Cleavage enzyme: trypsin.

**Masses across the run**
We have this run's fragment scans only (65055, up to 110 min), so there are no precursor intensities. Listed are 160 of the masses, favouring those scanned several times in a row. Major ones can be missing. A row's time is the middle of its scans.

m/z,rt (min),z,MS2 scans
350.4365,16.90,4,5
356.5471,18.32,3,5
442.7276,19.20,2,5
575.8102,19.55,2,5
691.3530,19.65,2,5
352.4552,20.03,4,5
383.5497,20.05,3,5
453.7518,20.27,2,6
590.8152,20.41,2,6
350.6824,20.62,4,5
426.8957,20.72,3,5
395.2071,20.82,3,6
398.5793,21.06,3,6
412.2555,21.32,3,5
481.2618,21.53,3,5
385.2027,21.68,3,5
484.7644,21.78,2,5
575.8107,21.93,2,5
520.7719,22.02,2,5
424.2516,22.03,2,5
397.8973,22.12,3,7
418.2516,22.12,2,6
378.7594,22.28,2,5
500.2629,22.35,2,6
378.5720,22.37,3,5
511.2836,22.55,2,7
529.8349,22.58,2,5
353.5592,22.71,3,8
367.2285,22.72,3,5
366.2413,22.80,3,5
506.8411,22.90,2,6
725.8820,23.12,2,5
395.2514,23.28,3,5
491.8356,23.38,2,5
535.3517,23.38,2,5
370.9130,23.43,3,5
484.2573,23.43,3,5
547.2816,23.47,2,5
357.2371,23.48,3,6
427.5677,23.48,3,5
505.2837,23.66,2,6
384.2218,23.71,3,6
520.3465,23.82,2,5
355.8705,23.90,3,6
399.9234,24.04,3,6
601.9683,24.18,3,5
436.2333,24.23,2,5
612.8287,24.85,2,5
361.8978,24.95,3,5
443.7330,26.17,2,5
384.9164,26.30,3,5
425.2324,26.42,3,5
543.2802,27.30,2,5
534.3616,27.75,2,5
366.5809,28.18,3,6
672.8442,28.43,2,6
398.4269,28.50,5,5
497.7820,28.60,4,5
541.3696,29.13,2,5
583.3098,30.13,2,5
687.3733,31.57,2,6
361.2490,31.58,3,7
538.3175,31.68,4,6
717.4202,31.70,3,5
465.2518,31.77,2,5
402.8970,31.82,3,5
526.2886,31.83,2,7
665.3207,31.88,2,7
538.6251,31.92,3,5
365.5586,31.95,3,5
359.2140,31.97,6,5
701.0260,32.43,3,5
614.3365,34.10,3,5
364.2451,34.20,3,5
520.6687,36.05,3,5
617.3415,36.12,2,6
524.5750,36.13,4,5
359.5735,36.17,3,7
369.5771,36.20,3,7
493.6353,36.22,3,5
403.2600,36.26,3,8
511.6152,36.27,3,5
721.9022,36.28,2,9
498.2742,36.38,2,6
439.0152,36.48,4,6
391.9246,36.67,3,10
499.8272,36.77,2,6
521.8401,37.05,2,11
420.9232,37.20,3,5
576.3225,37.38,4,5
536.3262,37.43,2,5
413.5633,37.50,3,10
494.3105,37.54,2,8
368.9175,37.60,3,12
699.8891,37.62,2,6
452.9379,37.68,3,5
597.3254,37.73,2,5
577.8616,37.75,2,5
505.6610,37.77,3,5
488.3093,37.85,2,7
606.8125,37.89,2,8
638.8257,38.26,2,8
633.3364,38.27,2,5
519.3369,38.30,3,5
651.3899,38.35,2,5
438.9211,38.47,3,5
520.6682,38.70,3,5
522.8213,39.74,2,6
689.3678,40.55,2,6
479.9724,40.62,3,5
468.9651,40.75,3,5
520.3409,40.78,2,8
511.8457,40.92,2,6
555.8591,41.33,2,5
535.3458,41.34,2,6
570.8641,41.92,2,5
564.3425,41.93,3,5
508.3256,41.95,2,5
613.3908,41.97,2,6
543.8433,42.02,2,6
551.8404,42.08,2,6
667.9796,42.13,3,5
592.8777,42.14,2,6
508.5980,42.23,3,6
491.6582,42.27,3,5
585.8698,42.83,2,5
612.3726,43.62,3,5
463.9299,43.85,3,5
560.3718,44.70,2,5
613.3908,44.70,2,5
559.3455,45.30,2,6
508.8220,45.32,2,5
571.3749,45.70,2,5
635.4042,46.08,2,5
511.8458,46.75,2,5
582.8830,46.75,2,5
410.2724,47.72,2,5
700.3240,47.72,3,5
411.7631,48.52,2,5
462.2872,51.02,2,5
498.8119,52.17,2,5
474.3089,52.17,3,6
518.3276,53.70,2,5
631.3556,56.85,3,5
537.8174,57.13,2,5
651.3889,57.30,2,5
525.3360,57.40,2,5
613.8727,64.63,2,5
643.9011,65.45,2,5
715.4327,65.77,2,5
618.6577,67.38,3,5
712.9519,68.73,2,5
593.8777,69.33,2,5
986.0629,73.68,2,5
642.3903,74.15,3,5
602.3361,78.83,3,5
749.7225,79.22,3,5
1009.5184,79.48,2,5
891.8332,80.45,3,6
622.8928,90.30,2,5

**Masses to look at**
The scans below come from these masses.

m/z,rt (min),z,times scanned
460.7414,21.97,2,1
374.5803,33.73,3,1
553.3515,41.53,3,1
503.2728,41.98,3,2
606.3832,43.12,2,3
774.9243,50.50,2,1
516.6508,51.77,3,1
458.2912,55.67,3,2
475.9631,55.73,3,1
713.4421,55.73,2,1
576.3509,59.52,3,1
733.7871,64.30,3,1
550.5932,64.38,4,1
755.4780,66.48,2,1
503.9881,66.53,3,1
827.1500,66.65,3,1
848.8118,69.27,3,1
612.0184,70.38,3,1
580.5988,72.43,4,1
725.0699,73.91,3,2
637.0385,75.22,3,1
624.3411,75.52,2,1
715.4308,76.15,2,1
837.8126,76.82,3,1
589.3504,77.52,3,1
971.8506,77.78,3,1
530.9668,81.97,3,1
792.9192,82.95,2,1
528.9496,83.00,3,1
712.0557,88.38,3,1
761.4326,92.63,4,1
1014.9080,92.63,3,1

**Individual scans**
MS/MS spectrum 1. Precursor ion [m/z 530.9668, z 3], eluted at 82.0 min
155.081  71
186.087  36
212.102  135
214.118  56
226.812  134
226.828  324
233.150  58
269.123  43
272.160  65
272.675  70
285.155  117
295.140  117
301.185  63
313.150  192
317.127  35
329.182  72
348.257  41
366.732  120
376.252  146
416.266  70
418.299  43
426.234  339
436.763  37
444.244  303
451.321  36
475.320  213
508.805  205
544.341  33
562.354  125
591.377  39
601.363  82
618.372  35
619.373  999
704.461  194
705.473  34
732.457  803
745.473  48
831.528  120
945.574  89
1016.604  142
What each peak is: 233.150 y2 +TI | 444.244 y5 +PGG | 376.252 b1 +(tmtpro)-A | 475.320 b2 +V | 562.354 b3 +S | 619.373 b4 +G | 732.457 b5 +L | 831.528 b6 +V | 945.574 b7 +N | 1016.604 b8 +A | 272.160 y3-H2O | 329.182 y4-H2O | 426.234 y5-H2O | 544.341 b3-H2O | 601.363 b4-H2O | 348.257 a1 | 591.377 a4 | 704.461 a5 | 155.081 int(PG) | 186.087 int(NA) | 212.102 int(PGG) | 214.118 int(VN) | 285.155 int(VNA) | 313.150 int(PGGT) | 317.127 int(NAM)
Candidate sequences: {"(tmtpro)-AVSGLVNAMPGGTI": "very high"}

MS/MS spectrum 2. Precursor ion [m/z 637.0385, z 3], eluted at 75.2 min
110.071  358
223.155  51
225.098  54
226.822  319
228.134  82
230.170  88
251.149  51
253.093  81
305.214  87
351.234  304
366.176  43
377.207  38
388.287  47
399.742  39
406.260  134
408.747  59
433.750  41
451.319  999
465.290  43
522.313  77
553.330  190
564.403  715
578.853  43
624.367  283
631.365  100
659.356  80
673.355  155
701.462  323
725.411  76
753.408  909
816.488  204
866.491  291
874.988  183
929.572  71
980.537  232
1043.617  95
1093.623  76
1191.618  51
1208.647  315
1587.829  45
What each peak is: 451.319 y1 +K(tmtpro) | 564.403 y2 +L | 701.462 y3 +H | 351.234 y3++ | 816.488 y4 +D | 408.747 y4++ | 929.572 y5 +L | 465.290 y5++ | 1043.617 y6 +N | 522.313 y6++ | 578.853 y7++ +I | 406.260 b1 +(tmtpro)-T | 553.330 b2 +F | 624.367 b3 +A | 753.408 b4 +E | 866.491 b5 +I | 980.537 b6 +N | 1093.623 b7 +L | 1208.647 b8 +D | 673.355 b9++ +H | 399.742 y4-H2O++ | 1191.618 b8-NH3 | 725.411 a4 | 631.365 parent-NH3+++ | 223.155 int(HL-CO) | 225.098 int(DH-CO) | 228.134 int(IN) | 251.149 int(HL) | 253.093 int(DH) | 366.176 int(LDH) | 110.071 H immonium | 305.214 cleaved tag
Candidate sequences: {"(tmtpro)-TFAEINLDHLK(tmtpro)": "very high"}

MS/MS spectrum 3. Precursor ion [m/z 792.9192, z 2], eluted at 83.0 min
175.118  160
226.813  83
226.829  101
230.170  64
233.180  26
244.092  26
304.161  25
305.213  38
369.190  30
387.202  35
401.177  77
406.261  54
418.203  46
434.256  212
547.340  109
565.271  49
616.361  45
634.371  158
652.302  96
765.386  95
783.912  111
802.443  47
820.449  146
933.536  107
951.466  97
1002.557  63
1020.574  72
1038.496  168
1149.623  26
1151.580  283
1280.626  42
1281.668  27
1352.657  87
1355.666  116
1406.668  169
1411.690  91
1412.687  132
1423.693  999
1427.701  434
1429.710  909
What each peak is: 175.118 y1 +R | 304.161 y2 +E | 418.203 y3 +N | 565.271 y4 +F | 652.302 y5 +S | 765.386 y6 +L | 951.466 y7 +W | 1038.496 y8 +S | 1151.580 y9 +L | 434.256 b1 +(tmtpro)-E | 547.340 b2 +L | 634.371 b3 +S | 820.449 b4 +W | 933.536 b5 +L | 1020.574 b6 +S | 1281.668 b8 +FN | 401.177 y3-NH3 | 616.361 b3-H2O | 802.443 b4-H2O | 1002.557 b6-H2O | 1149.623 b7-H2O | 406.261 a1 | 783.912 parent-H2O++ | 244.092 int(NE) | 369.190 int(LSW-H2O) | 387.202 int(LSW) | 305.213 cleaved tag
Candidate sequences: {"(tmtpro)-ELSWLSFNER": "very high"}

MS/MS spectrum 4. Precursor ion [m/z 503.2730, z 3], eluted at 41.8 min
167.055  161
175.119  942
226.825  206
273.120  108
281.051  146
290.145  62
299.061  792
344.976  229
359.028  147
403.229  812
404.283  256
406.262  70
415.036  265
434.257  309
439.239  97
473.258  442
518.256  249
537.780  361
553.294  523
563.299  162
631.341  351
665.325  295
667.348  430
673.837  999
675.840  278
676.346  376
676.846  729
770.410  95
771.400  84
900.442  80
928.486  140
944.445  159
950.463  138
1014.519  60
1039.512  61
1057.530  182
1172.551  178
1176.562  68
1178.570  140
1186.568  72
What each peak is: 175.119 y1 +R | 290.145 y2 +D | 403.229 y3 +L | 518.256 y4 +D | 631.341 y5 +L | 473.258 y8++ +GTR | 537.780 y9++ +E | 434.257 b1 +(tmtpro)-E | 563.299 b2 +E | 439.239 b5++ +GTR | 553.294 b7++ +LD | 667.348 b9++ +LD | 273.120 y2-NH3 | 770.410 y6-NH3 | 928.486 y8-NH3 | 1057.530 y9-NH3 | 406.262 a1
Candidate sequences: {"(tmtpro)-EEGTRLDLDR": "very high"}

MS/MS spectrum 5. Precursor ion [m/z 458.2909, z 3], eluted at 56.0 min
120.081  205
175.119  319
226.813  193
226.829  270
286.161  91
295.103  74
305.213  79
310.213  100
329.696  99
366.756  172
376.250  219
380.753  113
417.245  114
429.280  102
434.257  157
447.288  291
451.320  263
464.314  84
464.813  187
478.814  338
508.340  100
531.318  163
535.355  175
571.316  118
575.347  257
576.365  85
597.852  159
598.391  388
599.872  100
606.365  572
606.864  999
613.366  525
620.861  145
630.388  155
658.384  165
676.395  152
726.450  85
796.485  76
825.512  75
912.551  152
What each peak is: 175.119 y1 +R | 417.245 y3 +IE | 613.366 y5 +PV | 726.450 y6 +L | 825.512 y7 +V | 912.551 y8 +S | 380.753 b4++ | 429.280 b5++ +P | 478.814 b6++ +V | 535.355 b7++ +I | 599.872 b8++ +E | 531.318 b2-NH3 | 630.388 b3-NH3 | 310.213 int(VLP) | 305.213 cleaved tag
Candidate sequences: {"(tmtpro)-RSVLPVIER": "very high"}

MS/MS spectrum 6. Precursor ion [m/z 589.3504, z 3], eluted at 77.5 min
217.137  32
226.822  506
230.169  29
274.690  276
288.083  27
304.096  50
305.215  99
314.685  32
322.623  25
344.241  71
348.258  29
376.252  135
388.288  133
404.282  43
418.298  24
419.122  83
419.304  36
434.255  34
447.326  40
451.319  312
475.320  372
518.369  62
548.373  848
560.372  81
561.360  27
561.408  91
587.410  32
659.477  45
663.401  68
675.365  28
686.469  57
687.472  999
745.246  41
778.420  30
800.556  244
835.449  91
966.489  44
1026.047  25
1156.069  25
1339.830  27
What each peak is: 451.319 y1 +K(tmtpro) | 548.373 y2 +P | 274.690 y2++ | 663.401 y3 +D | 778.420 y4 +D | 835.449 y5 +G | 966.489 y6 +M | 376.252 b1 +(tmtpro)-A | 475.320 b2 +V | 687.472 b4 +IV | 800.556 b5 +I | 348.258 a1 | 447.326 a2 | 659.477 a4 | 288.083 int(GDD) | 304.096 int(MGD) | 419.122 int(MGDD) | 305.215 cleaved tag
Candidate sequences: {"(tmtpro)-AVIVIMGDDPK(tmtpro)": "very high"}

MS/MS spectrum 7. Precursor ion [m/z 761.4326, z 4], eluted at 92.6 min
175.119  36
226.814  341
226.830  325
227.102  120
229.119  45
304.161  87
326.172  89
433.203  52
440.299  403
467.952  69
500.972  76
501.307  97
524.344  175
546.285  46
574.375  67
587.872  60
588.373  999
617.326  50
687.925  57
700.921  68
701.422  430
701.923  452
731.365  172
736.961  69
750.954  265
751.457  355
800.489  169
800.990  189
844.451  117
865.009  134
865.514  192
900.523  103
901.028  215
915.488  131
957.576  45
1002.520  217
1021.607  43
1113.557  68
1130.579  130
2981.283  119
What each peak is: 175.119 y1 +R | 304.161 y2 +E | 433.203 y3 +E | 546.285 y4 +L | 617.326 y5 +A | 731.365 y6 +N | 844.451 y7 +L | 915.488 y8 +A | 1002.520 y9 +S | 1130.579 y10 +Q | 440.299 b3++ +(tmtpro)-AAK(tmtpro) | 524.344 b5++ +PA | 588.373 b6++ +Q | 701.422 b8++ +PE | 750.954 b9++ +V | 800.489 b10++ +V | 865.009 b11++ +E | 900.523 b12++ +A | 1113.557 y10-NH3 | 227.102 int(PE) | 229.119 int(EV) | 326.172 int(PEV) | 701.923 b8++ M+1 | 751.457 b9++ M+1 | 800.990 b10++ M+1 | 865.514 b11++ M+1 | 901.028 b12++ M+1
Candidate sequences: {"(tmtpro)-AAK(tmtpro)PAQPEVVEALQSALNALEER": "very high"}

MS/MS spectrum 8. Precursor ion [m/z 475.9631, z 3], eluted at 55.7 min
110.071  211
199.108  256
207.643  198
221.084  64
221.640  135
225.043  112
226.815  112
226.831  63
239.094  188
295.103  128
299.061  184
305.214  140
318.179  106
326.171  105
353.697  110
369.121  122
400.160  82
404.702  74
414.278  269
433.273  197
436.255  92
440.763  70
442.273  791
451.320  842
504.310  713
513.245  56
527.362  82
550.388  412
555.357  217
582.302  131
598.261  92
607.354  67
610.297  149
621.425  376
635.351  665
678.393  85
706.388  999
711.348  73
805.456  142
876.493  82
What each peak is: 451.320 y1 +K(tmtpro) | 550.388 y2 +V | 621.425 y3 +A | 433.273 b1 +(tmtpro)-Q | 504.310 b2 +A | 635.351 b3 +M | 706.388 b4 +A | 805.456 b5 +V | 876.493 b6 +A | 607.354 a3 | 678.393 a4 | 305.214 cleaved tag
Candidate sequences: {"(tmtpro)-QAMAVAVK(tmtpro)": "very high"}

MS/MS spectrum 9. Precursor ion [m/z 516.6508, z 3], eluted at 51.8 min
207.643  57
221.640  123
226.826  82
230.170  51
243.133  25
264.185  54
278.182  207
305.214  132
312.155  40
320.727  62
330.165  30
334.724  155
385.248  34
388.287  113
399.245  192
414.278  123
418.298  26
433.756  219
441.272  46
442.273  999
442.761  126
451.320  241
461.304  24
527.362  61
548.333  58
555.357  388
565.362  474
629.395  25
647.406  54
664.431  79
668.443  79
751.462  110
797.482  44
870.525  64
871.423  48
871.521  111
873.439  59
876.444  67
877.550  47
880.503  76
What each peak is: 451.320 y1 +K(tmtpro) | 565.362 y2 +N | 664.431 y3 +V | 751.462 y4 +S | 880.503 y5 +E | 442.273 b1 +(tmtpro)-H | 221.640 b1++ | 555.357 b2 +I | 278.182 b2++ | 668.443 b3 +L | 334.724 b3++ | 797.482 b4 +E | 399.245 b4++ | 442.761 b5++ +S | 548.333 y2-NH3 | 647.406 y3-NH3 | 433.756 b5-H2O++ | 414.278 a1 | 527.362 a2 | 243.133 int(LE) | 312.155 int(LES-H2O) | 330.165 int(LES) | 305.214 cleaved tag
Candidate sequences: {"(tmtpro)-HILESVNK(tmtpro)": "very high"}

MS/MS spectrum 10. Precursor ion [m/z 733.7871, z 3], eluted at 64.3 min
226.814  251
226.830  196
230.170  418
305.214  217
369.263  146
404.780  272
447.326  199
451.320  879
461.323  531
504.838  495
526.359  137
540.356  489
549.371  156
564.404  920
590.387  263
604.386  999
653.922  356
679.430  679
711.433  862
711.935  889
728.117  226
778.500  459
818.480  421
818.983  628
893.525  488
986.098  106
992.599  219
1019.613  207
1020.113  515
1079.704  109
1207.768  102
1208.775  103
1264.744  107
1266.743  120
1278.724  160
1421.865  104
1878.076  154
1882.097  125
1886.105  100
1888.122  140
What each peak is: 451.320 y1 +K(tmtpro) | 564.404 y2 +I | 679.430 y3 +D | 778.500 y4 +V | 893.525 y5 +D | 992.599 y6 +V | 1278.724 y9 +SAQ | 369.263 b1++ +(tmtpro)-K(tmtpro) | 404.780 b2++ +A | 461.323 b3++ +I | 504.838 b4++ +S | 1079.704 b5 +A | 540.356 b5++ | 1207.768 b6 +Q | 604.386 b6++ | 653.922 b7++ +V | 1421.865 b8 +D | 711.433 b8++ | 818.480 b10++ +VD | 728.117 parent-NH3+++ | 305.214 cleaved tag | 711.935 b8++ M+1 | 818.983 b10++ M+1 | 1208.775 b6 M+1
Candidate sequences: {"(tmtpro)-K(tmtpro)AISAQVDVDIK(tmtpro)": "very high"}

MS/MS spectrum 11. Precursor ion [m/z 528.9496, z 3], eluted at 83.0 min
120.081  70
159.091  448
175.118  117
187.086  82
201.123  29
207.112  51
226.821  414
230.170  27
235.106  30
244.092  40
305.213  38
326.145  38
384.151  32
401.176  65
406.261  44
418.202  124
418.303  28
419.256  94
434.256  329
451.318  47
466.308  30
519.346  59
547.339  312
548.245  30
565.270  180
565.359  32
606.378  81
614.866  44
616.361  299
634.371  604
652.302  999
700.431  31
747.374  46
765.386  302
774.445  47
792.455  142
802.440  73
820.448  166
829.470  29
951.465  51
Same neutral mass as scan 3, in a different charge state and at about the same time. Shared peaks include that scan's b3, b4, y1, y3, y4, y5, y6 and y7.
What each peak is: 175.118 y1 +R | 418.202 y3 +NE | 565.270 y4 +F | 652.302 y5 +S | 765.386 y6 +L | 951.465 y7 +W | 434.256 b1 +(tmtpro)-E | 547.339 b2 +L | 634.371 b3 +S | 820.448 b4 +W | 401.176 y3-NH3 | 548.245 y4-NH3 | 747.374 y6-H2O | 616.361 b3-H2O | 802.440 b4-H2O | 406.261 a1 | 519.346 a2 | 606.378 a3 | 792.455 a4 | 201.123 int(LS) | 207.112 int(SF-CO) | 235.106 int(SF) | 244.092 int(NE) | 120.081 F immonium | 159.091 W immonium | 305.213 cleaved tag
Candidate sequences: {"(tmtpro)-ELSWLSFNER": "very high"}

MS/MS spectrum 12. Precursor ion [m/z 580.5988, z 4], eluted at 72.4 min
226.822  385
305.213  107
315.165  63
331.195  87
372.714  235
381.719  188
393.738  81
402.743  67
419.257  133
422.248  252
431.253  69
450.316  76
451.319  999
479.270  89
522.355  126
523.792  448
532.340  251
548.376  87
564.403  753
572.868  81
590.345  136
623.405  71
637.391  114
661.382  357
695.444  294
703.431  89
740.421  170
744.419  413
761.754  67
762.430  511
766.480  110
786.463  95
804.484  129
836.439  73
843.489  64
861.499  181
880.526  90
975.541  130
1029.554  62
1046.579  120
What each peak is: 451.319 y1 +K(tmtpro) | 419.257 b1 +(tmtpro)-N | 532.340 b2 +I | 661.382 b3 +E | 762.430 b4 +T | 861.499 b5 +V | 975.541 b6 +N | 1046.579 b7 +A | 744.419 b4-H2O | 843.489 b5-H2O | 1029.554 b7-NH3 | 315.165 int(TVN) | 305.213 cleaved tag
Candidate sequences: {"(tmtpro)-NIETVNAM(ox)LK(tmtpro)EK(tmtpro) picked at isotope +1": "high"}

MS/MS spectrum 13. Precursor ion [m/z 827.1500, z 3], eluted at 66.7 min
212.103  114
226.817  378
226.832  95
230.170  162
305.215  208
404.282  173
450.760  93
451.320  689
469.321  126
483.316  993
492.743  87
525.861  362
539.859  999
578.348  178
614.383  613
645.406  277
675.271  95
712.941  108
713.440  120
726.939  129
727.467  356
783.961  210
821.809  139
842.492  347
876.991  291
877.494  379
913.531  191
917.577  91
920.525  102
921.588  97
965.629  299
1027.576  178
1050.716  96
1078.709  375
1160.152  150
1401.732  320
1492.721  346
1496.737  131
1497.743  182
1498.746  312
What each peak is: 451.320 y1 +K(tmtpro) | 614.383 y2 +Y | 727.467 y3 +L | 842.492 y4 +D | 913.531 y5 +A | 1027.576 y6 +N | 1401.732 y9 +PNY | 404.282 b1 +(tmtpro)-V | 965.629 b3 +K(tmtpro)E | 483.316 b3++ | 1078.709 b4 +I | 539.859 b4++ | 645.406 b6++ +PN | 726.939 b7++ +Y | 783.961 b8++ +N | 876.991 b10++ +AD | 1050.716 a4 | 212.103 int(PN) | 675.271 int(PNYNAD) | 305.215 cleaved tag | 877.494 b10++ M+1
Candidate sequences: {"(tmtpro)-VK(tmtpro)EIPNYNADLYK(tmtpro)": "very high"}

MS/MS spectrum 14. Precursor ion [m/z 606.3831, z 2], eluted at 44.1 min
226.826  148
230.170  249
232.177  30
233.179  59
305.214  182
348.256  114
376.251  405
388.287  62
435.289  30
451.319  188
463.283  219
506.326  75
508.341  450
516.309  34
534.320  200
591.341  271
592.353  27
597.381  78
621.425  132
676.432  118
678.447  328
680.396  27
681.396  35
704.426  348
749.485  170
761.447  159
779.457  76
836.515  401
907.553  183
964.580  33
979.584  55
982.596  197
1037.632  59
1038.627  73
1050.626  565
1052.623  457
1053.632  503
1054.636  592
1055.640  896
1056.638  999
What each peak is: 451.319 y1 +K(tmtpro) | 508.341 y2 +G | 621.425 y3 +L | 678.447 y4 +G | 749.485 y5 +A | 836.515 y6 +S | 376.251 b1 +(tmtpro)-A | 463.283 b2 +S | 534.320 b3 +A | 591.341 b4 +G | 704.426 b5 +L | 761.447 b6 +G | 516.309 b3-H2O | 348.256 a1 | 435.289 a2 | 506.326 a3 | 676.432 a5 | 597.381 parent-H2O++ | 305.214 cleaved tag
Candidate sequences: {"(tmtpro)-ASAGLGK(tmtpro)": "very high"}

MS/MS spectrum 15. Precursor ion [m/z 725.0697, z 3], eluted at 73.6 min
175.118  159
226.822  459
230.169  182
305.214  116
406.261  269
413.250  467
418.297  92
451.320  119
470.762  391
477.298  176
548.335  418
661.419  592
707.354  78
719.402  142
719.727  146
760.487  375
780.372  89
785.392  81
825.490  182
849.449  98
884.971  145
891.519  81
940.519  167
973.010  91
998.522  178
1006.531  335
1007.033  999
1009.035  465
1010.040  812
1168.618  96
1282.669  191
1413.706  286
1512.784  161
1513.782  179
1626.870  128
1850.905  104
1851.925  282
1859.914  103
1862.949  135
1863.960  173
What each peak is: 175.118 y1 +R | 825.490 y4 +MSK(tmtpro) | 413.250 y4++ | 940.519 y5 +D | 470.762 y5++ | 1168.618 y7 +ID | 1282.669 y8 +N | 1413.706 y9 +M | 707.354 y9++ | 1512.784 y10 +V | 406.261 b1 +(tmtpro)-T | 477.298 b2 +A | 548.335 b3 +A | 661.419 b4 +L | 760.487 b5 +V | 891.519 b6 +M | 305.214 cleaved tag | 1513.782 y10 M+1
Candidate sequences: {"(tmtpro)-TAALVMNIDDMSK(tmtpro)R": "very high"}

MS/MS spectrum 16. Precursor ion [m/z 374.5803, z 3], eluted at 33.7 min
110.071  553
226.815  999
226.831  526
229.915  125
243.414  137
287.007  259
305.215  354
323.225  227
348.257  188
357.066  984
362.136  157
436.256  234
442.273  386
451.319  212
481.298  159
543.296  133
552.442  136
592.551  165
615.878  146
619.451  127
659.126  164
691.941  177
What each peak is: no assignments
Candidate sequences: unassigned

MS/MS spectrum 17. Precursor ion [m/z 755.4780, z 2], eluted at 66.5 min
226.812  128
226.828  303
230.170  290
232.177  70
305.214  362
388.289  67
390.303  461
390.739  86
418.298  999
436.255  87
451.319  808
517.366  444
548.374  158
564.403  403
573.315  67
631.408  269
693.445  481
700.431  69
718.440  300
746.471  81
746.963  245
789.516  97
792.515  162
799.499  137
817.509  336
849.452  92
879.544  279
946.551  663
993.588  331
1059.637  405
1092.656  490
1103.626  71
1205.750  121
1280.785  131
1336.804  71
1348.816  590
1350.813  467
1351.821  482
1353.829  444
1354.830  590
What each peak is: 451.319 y1 +K(tmtpro) | 564.403 y2 +I | 693.445 y3 +E | 792.515 y4 +V | 879.544 y5 +S | 993.588 y6 +N | 1092.656 y7 +V | 418.298 b1 +(tmtpro)-I | 517.366 b2 +V | 631.408 b3 +N | 718.440 b4 +S | 817.509 b5 +V | 946.551 b6 +E | 1059.637 b7 +I | 700.431 b4-H2O | 799.499 b5-H2O | 390.303 a1 | 789.516 a5 | 746.471 parent-H2O++ | 746.963 parent-NH3++ | 305.214 cleaved tag
Candidate sequences: {"(tmtpro)-IVNSVEIK(tmtpro)": "very high"}

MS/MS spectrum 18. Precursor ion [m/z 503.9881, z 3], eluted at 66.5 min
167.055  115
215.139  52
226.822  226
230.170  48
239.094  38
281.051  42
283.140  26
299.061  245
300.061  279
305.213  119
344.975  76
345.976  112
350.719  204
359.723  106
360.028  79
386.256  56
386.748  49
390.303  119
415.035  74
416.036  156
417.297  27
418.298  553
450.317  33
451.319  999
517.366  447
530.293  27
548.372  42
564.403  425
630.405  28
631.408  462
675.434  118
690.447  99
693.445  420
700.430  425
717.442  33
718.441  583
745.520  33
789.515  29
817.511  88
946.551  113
The same neutral mass as scan 17, in a different charge state and at about the same time. Shared peaks include that scan's b2, b3, b4, b5, b6, y1, y2 and y3.
What each peak is: 451.319 y1 +K(tmtpro) | 564.403 y2 +I | 693.445 y3 +E | 418.298 b1 +(tmtpro)-I | 517.366 b2 +V | 631.408 b3 +N | 718.441 b4 +S | 817.511 b5 +V | 946.551 b6 +E | 675.434 y3-H2O | 700.430 b4-H2O | 390.303 a1 | 690.447 a4 | 789.515 a5 | 305.213 cleaved tag
Candidate sequences: {"(tmtpro)-IVNSVEIK(tmtpro)": "very high"}

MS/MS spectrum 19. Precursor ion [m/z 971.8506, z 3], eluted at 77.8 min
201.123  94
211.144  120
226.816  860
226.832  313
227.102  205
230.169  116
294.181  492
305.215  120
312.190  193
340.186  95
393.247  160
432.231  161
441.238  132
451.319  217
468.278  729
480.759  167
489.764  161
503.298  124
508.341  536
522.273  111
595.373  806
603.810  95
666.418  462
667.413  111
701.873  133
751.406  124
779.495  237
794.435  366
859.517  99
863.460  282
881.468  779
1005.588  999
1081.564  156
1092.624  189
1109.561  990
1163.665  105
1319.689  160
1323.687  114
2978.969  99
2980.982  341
What each peak is: 451.319 y1 +K(tmtpro) | 508.341 y2 +G | 595.373 y3 +S | 779.495 y5 +LA | 1005.588 y7 +PE | 503.298 y7++ | 1092.624 y8 +S | 1163.665 y9 +A | 1323.687 y10 +C(cam) | 468.278 b1 +(tmtpro)-Y | 794.435 b4 +PTQ | 881.468 b5 +S | 1109.561 b7 +PM | 1319.689 b9 +PL | 863.460 b5-H2O | 1081.564 a7 | 201.123 int(TV) | 211.144 int(PL) | 227.102 int(PE) | 294.181 int(PLT-H2O) | 312.190 int(PLT) | 340.186 int(PEL) | 305.215 cleaved tag
Candidate sequences: {"(tmtpro)-YPTQSPMPLTVAC(cam)ASPELASGK(tmtpro)": "very high"}

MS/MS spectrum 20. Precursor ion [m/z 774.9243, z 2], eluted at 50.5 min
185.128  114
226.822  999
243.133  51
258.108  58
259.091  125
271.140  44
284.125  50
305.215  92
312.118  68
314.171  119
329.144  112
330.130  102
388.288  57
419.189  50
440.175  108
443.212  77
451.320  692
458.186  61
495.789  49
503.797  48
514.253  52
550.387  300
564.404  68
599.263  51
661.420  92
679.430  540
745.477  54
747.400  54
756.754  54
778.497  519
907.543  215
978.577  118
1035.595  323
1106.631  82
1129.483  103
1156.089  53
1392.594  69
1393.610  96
What each peak is: 451.320 y1 +K(tmtpro) | 550.387 y2 +V | 679.430 y3 +E | 778.497 y4 +V | 907.543 y5 +E | 978.577 y6 +A | 1035.595 y7 +G | 1106.631 y8 +A | 185.128 b2 +AL | 314.171 b3 +E | 443.212 b4 +E | 514.253 b5 +A | 661.420 y3-H2O | 243.133 int(LE) | 258.108 int(EAG) | 259.091 int(EE) | 312.118 int(EEA-H2O) | 329.144 int(EAGA) | 330.130 int(EEA) | 305.215 cleaved tag
Candidate sequences: {"ALEEAGAEVEVK(tmtpro)": "very high"}

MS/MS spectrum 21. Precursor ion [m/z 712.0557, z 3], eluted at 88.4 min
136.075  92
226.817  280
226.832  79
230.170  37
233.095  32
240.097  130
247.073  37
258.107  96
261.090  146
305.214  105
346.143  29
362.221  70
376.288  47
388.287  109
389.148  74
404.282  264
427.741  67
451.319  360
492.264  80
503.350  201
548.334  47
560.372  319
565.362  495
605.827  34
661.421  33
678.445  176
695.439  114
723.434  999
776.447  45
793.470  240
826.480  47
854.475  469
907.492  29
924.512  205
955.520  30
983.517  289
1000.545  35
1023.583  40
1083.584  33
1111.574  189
What each peak is: 451.319 y1 +K(tmtpro) | 565.362 y2 +N | 678.445 y3 +L | 793.470 y4 +D | 924.512 y5 +M | 1023.583 y6 +V | 404.282 b1 +(tmtpro)-V | 503.350 b2 +V | 560.372 b3 +G | 723.434 b4 +Y | 854.475 b5 +M | 983.517 b6 +E | 1111.574 b7 +Q | 548.334 y2-NH3 | 661.421 y3-NH3 | 776.447 y4-NH3 | 907.492 y5-NH3 | 376.288 a1 | 695.439 a4 | 826.480 a5 | 955.520 a6 | 1083.584 a7 | 233.095 int(ME-CO) | 240.097 int(EQ-H2O) | 247.073 int(MD) | 258.107 int(EQ) | 261.090 int(ME) | 346.143 int(VMD) | 389.148 int(MEQ) | 136.075 Y immonium | 305.214 cleaved tag
Candidate sequences: {"(tmtpro)-VVGYMEQVMDLNK(tmtpro)": "very high"}

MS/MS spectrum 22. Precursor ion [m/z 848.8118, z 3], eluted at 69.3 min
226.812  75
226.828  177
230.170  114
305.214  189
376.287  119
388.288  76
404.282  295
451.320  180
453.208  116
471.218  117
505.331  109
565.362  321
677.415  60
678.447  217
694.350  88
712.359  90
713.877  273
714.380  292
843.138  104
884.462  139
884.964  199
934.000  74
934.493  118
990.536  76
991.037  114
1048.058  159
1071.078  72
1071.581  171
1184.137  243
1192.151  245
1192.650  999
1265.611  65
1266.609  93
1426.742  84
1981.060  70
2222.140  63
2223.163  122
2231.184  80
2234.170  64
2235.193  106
What each peak is: 451.320 y1 +K(tmtpro) | 565.362 y2 +N | 678.447 y3 +I | 1071.078 y17++ | 404.282 b1 +(tmtpro)-V | 505.331 b2 +T | 677.415 b4 +AT | 1426.742 b10 | 713.877 b10++ | 884.462 b14++ | 934.000 b15++ +V | 990.536 b16++ +I | 376.287 a1 | 843.138 parent-NH3+++ | 305.214 cleaved tag | 714.380 b10++ M+1 | 884.964 b14++ M+1 | 934.493 b15++ M+1 | 991.037 b16++ M+1 | 1071.581 y17++ M+1
Candidate sequences: {"(tmtpro)-VTATYSLRDDGGLNVINK(tmtpro)": "high"}

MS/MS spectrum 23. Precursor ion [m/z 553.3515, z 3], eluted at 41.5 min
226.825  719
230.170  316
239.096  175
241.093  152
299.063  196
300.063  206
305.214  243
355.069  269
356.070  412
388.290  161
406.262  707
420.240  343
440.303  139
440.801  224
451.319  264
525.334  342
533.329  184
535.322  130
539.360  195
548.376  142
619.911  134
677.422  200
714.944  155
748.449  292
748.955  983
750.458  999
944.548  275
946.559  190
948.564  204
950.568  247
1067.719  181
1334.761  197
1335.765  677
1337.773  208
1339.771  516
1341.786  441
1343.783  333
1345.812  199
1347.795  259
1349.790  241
What each peak is: no assignments
Candidate sequences: unidentified

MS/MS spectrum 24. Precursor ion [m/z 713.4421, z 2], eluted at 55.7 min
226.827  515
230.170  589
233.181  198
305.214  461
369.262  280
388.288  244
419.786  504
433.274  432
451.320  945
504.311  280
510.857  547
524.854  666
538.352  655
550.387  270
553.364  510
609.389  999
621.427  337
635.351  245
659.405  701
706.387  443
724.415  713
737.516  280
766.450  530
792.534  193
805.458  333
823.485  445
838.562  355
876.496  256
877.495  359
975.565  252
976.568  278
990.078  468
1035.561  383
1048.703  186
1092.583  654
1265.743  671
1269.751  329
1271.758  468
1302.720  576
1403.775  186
Same neutral mass as scan 8, in a different charge state and at about the same time. The peaks in common include that scan's b2, b3, b4, b5, b6, y1, y2 and y3.
What each peak is: 451.320 y1 +K(tmtpro) | 550.387 y2 +V | 621.427 y3 +A | 433.274 b1 +(tmtpro)-Q | 504.311 b2 +A | 635.351 b3 +M | 706.387 b4 +A | 805.458 b5 +V | 876.496 b6 +A | 975.565 b7 +V | 305.214 cleaved tag | 976.568 b7 M+1
Candidate sequences: {"(tmtpro)-QAMAVAVK(tmtpro)": "very high"}
Probable co-eluting peptide: (tmtpro)-K(tmtpro)TPLGPDVDASK(tmtpro), charge 3, m/z 714.10; its peaks: 538.352 y2 | 609.389 y3 | 724.415 y4 | 823.485 y5 | 838.562 b2 | 1035.561 y7 | 1048.703 b4 | 1092.583 y8 | 1302.720 y10 | 1403.775 y11

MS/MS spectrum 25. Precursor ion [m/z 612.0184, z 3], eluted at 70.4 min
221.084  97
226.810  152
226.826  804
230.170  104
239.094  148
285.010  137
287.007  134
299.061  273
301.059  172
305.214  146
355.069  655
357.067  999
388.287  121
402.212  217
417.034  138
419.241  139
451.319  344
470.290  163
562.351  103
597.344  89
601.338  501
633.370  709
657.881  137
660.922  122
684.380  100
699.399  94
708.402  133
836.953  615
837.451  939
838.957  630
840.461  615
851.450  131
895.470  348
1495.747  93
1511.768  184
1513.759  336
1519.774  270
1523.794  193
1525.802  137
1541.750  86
What each peak is: 419.241 y3 +PFR | 633.370 y5 +LT | 895.470 y7 +FD | 470.290 b3++ +(tmtpro)-K(tmtpro)SD | 601.338 b5++ +FD | 657.881 b6++ +L | 708.402 b7++ +T | 402.212 y3-NH3 | 699.399 b7-H2O++ | 305.214 cleaved tag
Candidate sequences: {"(tmtpro)-K(tmtpro)SDFDLTPFR": "high"}

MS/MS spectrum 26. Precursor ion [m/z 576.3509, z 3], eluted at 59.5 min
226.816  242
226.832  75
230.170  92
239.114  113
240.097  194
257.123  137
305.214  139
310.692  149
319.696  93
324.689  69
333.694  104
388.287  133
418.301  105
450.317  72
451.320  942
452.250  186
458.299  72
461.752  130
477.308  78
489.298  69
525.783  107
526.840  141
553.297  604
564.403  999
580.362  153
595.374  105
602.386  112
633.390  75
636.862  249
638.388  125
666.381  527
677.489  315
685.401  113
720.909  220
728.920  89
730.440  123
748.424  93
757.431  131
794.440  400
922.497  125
What each peak is: 451.320 y1 +K(tmtpro) | 564.403 y2 +I | 677.489 y3 +I | 452.250 b1 +(tmtpro)-M(ox) | 553.297 b2 +T | 666.381 b3 +L | 794.440 b4 +Q | 922.497 b5 +Q | 489.298 b2-CH4SO | 602.386 b3-CH4SO | 730.440 b4-CH4SO | 638.388 a3 | 257.123 int(QQ) | 305.214 cleaved tag
Candidate sequences: {"(tmtpro)-M(ox)TLQQQIIK(tmtpro)": "very high"}

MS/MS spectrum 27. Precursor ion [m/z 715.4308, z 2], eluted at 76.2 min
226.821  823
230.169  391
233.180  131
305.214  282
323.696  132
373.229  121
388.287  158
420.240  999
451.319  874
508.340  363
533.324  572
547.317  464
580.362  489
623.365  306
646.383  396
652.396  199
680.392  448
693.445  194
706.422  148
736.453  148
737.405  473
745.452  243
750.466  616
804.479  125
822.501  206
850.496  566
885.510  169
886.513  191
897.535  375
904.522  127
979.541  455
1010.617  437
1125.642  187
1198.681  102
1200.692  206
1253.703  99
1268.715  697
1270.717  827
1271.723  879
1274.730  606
What each peak is: 451.319 y1 +K(tmtpro) | 580.362 y2 +E | 693.445 y3 +I | 750.466 y4 +G | 897.535 y5 +F | 1010.617 y6 +L | 420.240 b1 +(tmtpro)-D | 533.324 b2 +L | 680.392 b3 +F | 850.496 b5 +GI | 979.541 b6 +E | 652.396 a3 | 822.501 a5 | 706.422 parent-H2O++ | 305.214 cleaved tag
Candidate sequences: {"(tmtpro)-DLFGIEK(tmtpro)": "very high"}
Probable co-eluting peptide: (tmtpro)-NQVVGTINFQLDGK(tmtpro), charge 3, m/z 714.41; its peaks: 508.340 y2 | 547.317 b2 | 623.365 y3 | 646.383 b3 | 736.453 y4 | 745.452 b4

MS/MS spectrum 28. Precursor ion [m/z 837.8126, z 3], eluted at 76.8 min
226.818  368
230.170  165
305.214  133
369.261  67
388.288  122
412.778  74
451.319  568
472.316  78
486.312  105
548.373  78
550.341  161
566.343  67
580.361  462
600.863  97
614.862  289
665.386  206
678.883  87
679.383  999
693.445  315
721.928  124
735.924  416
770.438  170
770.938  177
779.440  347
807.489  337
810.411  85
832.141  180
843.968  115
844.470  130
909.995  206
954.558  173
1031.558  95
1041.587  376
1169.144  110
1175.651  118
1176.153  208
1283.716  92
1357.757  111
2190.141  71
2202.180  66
What each peak is: 451.319 y1 +K(tmtpro) | 580.361 y2 +E | 693.445 y3 +L | 807.489 y4 +N | 954.558 y5 +F | 1041.587 y6 +S | 1283.716 y8 +EI | 369.261 b1++ +(tmtpro)-K(tmtpro) | 412.778 b2++ +S | 486.312 b3++ +F | 550.341 b4++ +Q | 614.862 b5++ +E | 1357.757 b6 +E | 679.383 b6++ | 735.924 b7++ +I | 779.440 b8++ +S | 909.995 b10++ +FN | 770.438 b8-H2O++ | 843.968 b9-H2O++ | 844.470 b9-NH3++ | 832.141 parent-NH3+++ | 305.214 cleaved tag | 770.938 b8-H2O++ M+1
Candidate sequences: {"(tmtpro)-K(tmtpro)SFQEEISFNLEK(tmtpro)": "very high"}

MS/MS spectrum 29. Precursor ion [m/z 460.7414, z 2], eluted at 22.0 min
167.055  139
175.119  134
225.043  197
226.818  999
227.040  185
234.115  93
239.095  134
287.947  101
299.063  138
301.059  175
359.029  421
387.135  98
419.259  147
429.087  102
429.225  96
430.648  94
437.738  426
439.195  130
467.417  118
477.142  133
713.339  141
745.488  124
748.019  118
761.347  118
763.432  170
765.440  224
What each peak is: no assignments
Candidate sequences: unassigned

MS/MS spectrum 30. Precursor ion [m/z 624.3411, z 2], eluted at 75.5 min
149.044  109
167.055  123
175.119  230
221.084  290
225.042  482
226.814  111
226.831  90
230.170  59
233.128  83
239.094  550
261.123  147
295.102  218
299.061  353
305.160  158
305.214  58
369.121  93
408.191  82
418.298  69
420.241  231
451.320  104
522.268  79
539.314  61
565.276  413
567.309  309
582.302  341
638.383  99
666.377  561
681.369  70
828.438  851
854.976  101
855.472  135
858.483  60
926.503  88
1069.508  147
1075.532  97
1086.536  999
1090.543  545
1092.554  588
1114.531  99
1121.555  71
What each peak is: 175.119 y1 +R | 582.302 y4 +PYF | 681.369 y5 +V | 828.438 y6 +F | 420.241 b1 +(tmtpro)-D | 567.309 b2 +F | 666.377 b3 +V | 305.160 y2-NH3 | 565.276 y4-NH3 | 539.314 a2 | 638.383 a3 | 408.191 int(PYF) | 305.214 cleaved tag
Candidate sequences: {"(tmtpro)-DFVPYFR": "very high"}

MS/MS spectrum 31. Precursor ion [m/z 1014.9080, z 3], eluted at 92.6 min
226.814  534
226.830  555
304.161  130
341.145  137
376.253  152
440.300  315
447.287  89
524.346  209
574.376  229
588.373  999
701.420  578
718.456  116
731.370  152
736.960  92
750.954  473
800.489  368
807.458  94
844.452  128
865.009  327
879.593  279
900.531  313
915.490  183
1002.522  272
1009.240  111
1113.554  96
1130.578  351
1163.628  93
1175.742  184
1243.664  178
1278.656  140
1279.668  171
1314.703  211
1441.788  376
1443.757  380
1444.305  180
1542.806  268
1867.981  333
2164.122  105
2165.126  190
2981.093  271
Same neutral mass as scan 7, in a different charge state and at about the same time. The peaks in common include that scan's b11++, b12++, y2, y6, y7, y8, y9 and y10.
What each peak is: 304.161 y2 +ER | 731.370 y6 | 844.452 y7 +L | 915.490 y8 +A | 1002.522 y9 +S | 1130.578 y10 +Q | 1243.664 y11 +L | 1314.703 y12 +A | 1443.757 y13 +E | 1542.806 y14 +V | 1867.981 y17 +PEV | 2164.122 y20 +PAQ | 376.253 b1 +(tmtpro)-A | 447.287 b2 +A | 879.593 b3 +K(tmtpro) | 440.300 b3++ | 524.346 b5++ +PA | 1175.742 b6 +Q | 588.373 b6++ | 701.420 b8++ +PE | 750.954 b9++ +V | 800.489 b10++ +V | 865.009 b11++ +E | 900.531 b12++ +A | 1113.554 y10-NH3 | 1009.240 parent-NH3+++ | 2165.126 y20 M+1
Candidate sequences: {"(tmtpro)-AAK(tmtpro)PAQPEVVEALQSALNALEER": "very high"}

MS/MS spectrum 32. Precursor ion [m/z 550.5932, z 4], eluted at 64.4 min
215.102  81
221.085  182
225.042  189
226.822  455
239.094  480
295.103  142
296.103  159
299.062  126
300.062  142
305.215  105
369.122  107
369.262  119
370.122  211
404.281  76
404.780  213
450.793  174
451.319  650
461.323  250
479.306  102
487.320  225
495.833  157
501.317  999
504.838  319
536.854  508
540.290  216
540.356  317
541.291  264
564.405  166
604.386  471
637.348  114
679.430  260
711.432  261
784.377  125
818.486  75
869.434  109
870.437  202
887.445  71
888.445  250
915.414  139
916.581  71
Same neutral mass as scan 10, at another charge and at about the same time. The peaks in common include that scan's b4++, b5++, b6++, b8++, b10++, y1, y2 and y3.
What each peak is: 451.319 y1 +K(tmtpro) | 564.405 y2 +I | 679.430 y3 +D | 369.262 b1++ +(tmtpro)-K(tmtpro) | 404.780 b2++ +A | 461.323 b3++ +I | 504.838 b4++ +S | 540.356 b5++ +A | 604.386 b6++ +Q | 711.432 b8++ +VD | 818.486 b10++ +VD | 495.833 b4-H2O++ | 305.215 cleaved tag
Candidate sequences: {"(tmtpro)-K(tmtpro)AISAQVDVDIK(tmtpro)": "very high"}

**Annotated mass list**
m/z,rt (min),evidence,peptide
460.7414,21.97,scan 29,unknown
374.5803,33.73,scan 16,unknown
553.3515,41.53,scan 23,unknown
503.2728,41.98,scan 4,(tmtpro)-EEGTRLDLDR
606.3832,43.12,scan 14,(tmtpro)-ASAGLGK(tmtpro)
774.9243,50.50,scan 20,ALEEAGAEVEVK(tmtpro)
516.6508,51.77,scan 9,(tmtpro)-HILESVNK(tmtpro)
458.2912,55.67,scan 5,(tmtpro)-RSVLPVIER
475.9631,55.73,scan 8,(tmtpro)-QAMAVAVK(tmtpro)
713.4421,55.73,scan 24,(tmtpro)-QAMAVAVK(tmtpro)
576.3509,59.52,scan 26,(tmtpro)-M(ox)TLQQQIIK(tmtpro)
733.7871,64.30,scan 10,(tmtpro)-K(tmtpro)AISAQVDVDIK(tmtpro)
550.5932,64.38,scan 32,(tmtpro)-K(tmtpro)AISAQVDVDIK(tmtpro)
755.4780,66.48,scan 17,(tmtpro)-IVNSVEIK(tmtpro)
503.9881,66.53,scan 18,(tmtpro)-IVNSVEIK(tmtpro)
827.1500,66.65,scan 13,(tmtpro)-VK(tmtpro)EIPNYNADLYK(tmtpro)
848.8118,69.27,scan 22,(tmtpro)-VTATYSLRDDGGLNVINK(tmtpro)
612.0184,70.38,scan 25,(tmtpro)-K(tmtpro)SDFDLTPFR
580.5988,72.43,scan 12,(tmtpro)-NIETVNAM(ox)LK(tmtpro)EK(tmtpro) picked at isotope +1
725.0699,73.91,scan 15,(tmtpro)-TAALVMNIDDMSK(tmtpro)R
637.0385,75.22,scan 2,(tmtpro)-TFAEINLDHLK(tmtpro)
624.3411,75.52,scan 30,(tmtpro)-DFVPYFR
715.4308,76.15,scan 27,(tmtpro)-DLFGIEK(tmtpro)
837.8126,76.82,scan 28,(tmtpro)-K(tmtpro)SFQEEISFNLEK(tmtpro)
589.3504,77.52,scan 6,(tmtpro)-AVIVIMGDDPK(tmtpro)
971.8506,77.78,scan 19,(tmtpro)-YPTQSPMPLTVAC(cam)ASPELASGK(tmtpro)
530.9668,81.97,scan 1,(tmtpro)-AVSGLVNAMPGGTI
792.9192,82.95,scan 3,(tmtpro)-ELSWLSFNER
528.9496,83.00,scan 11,(tmtpro)-ELSWLSFNER
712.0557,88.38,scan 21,(tmtpro)-VVGYMEQVMDLNK(tmtpro)
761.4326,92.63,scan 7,(tmtpro)-AAK(tmtpro)PAQPEVVEALQSALNALEER
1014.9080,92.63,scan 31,(tmtpro)-AAK(tmtpro)PAQPEVVEALQSALNALEER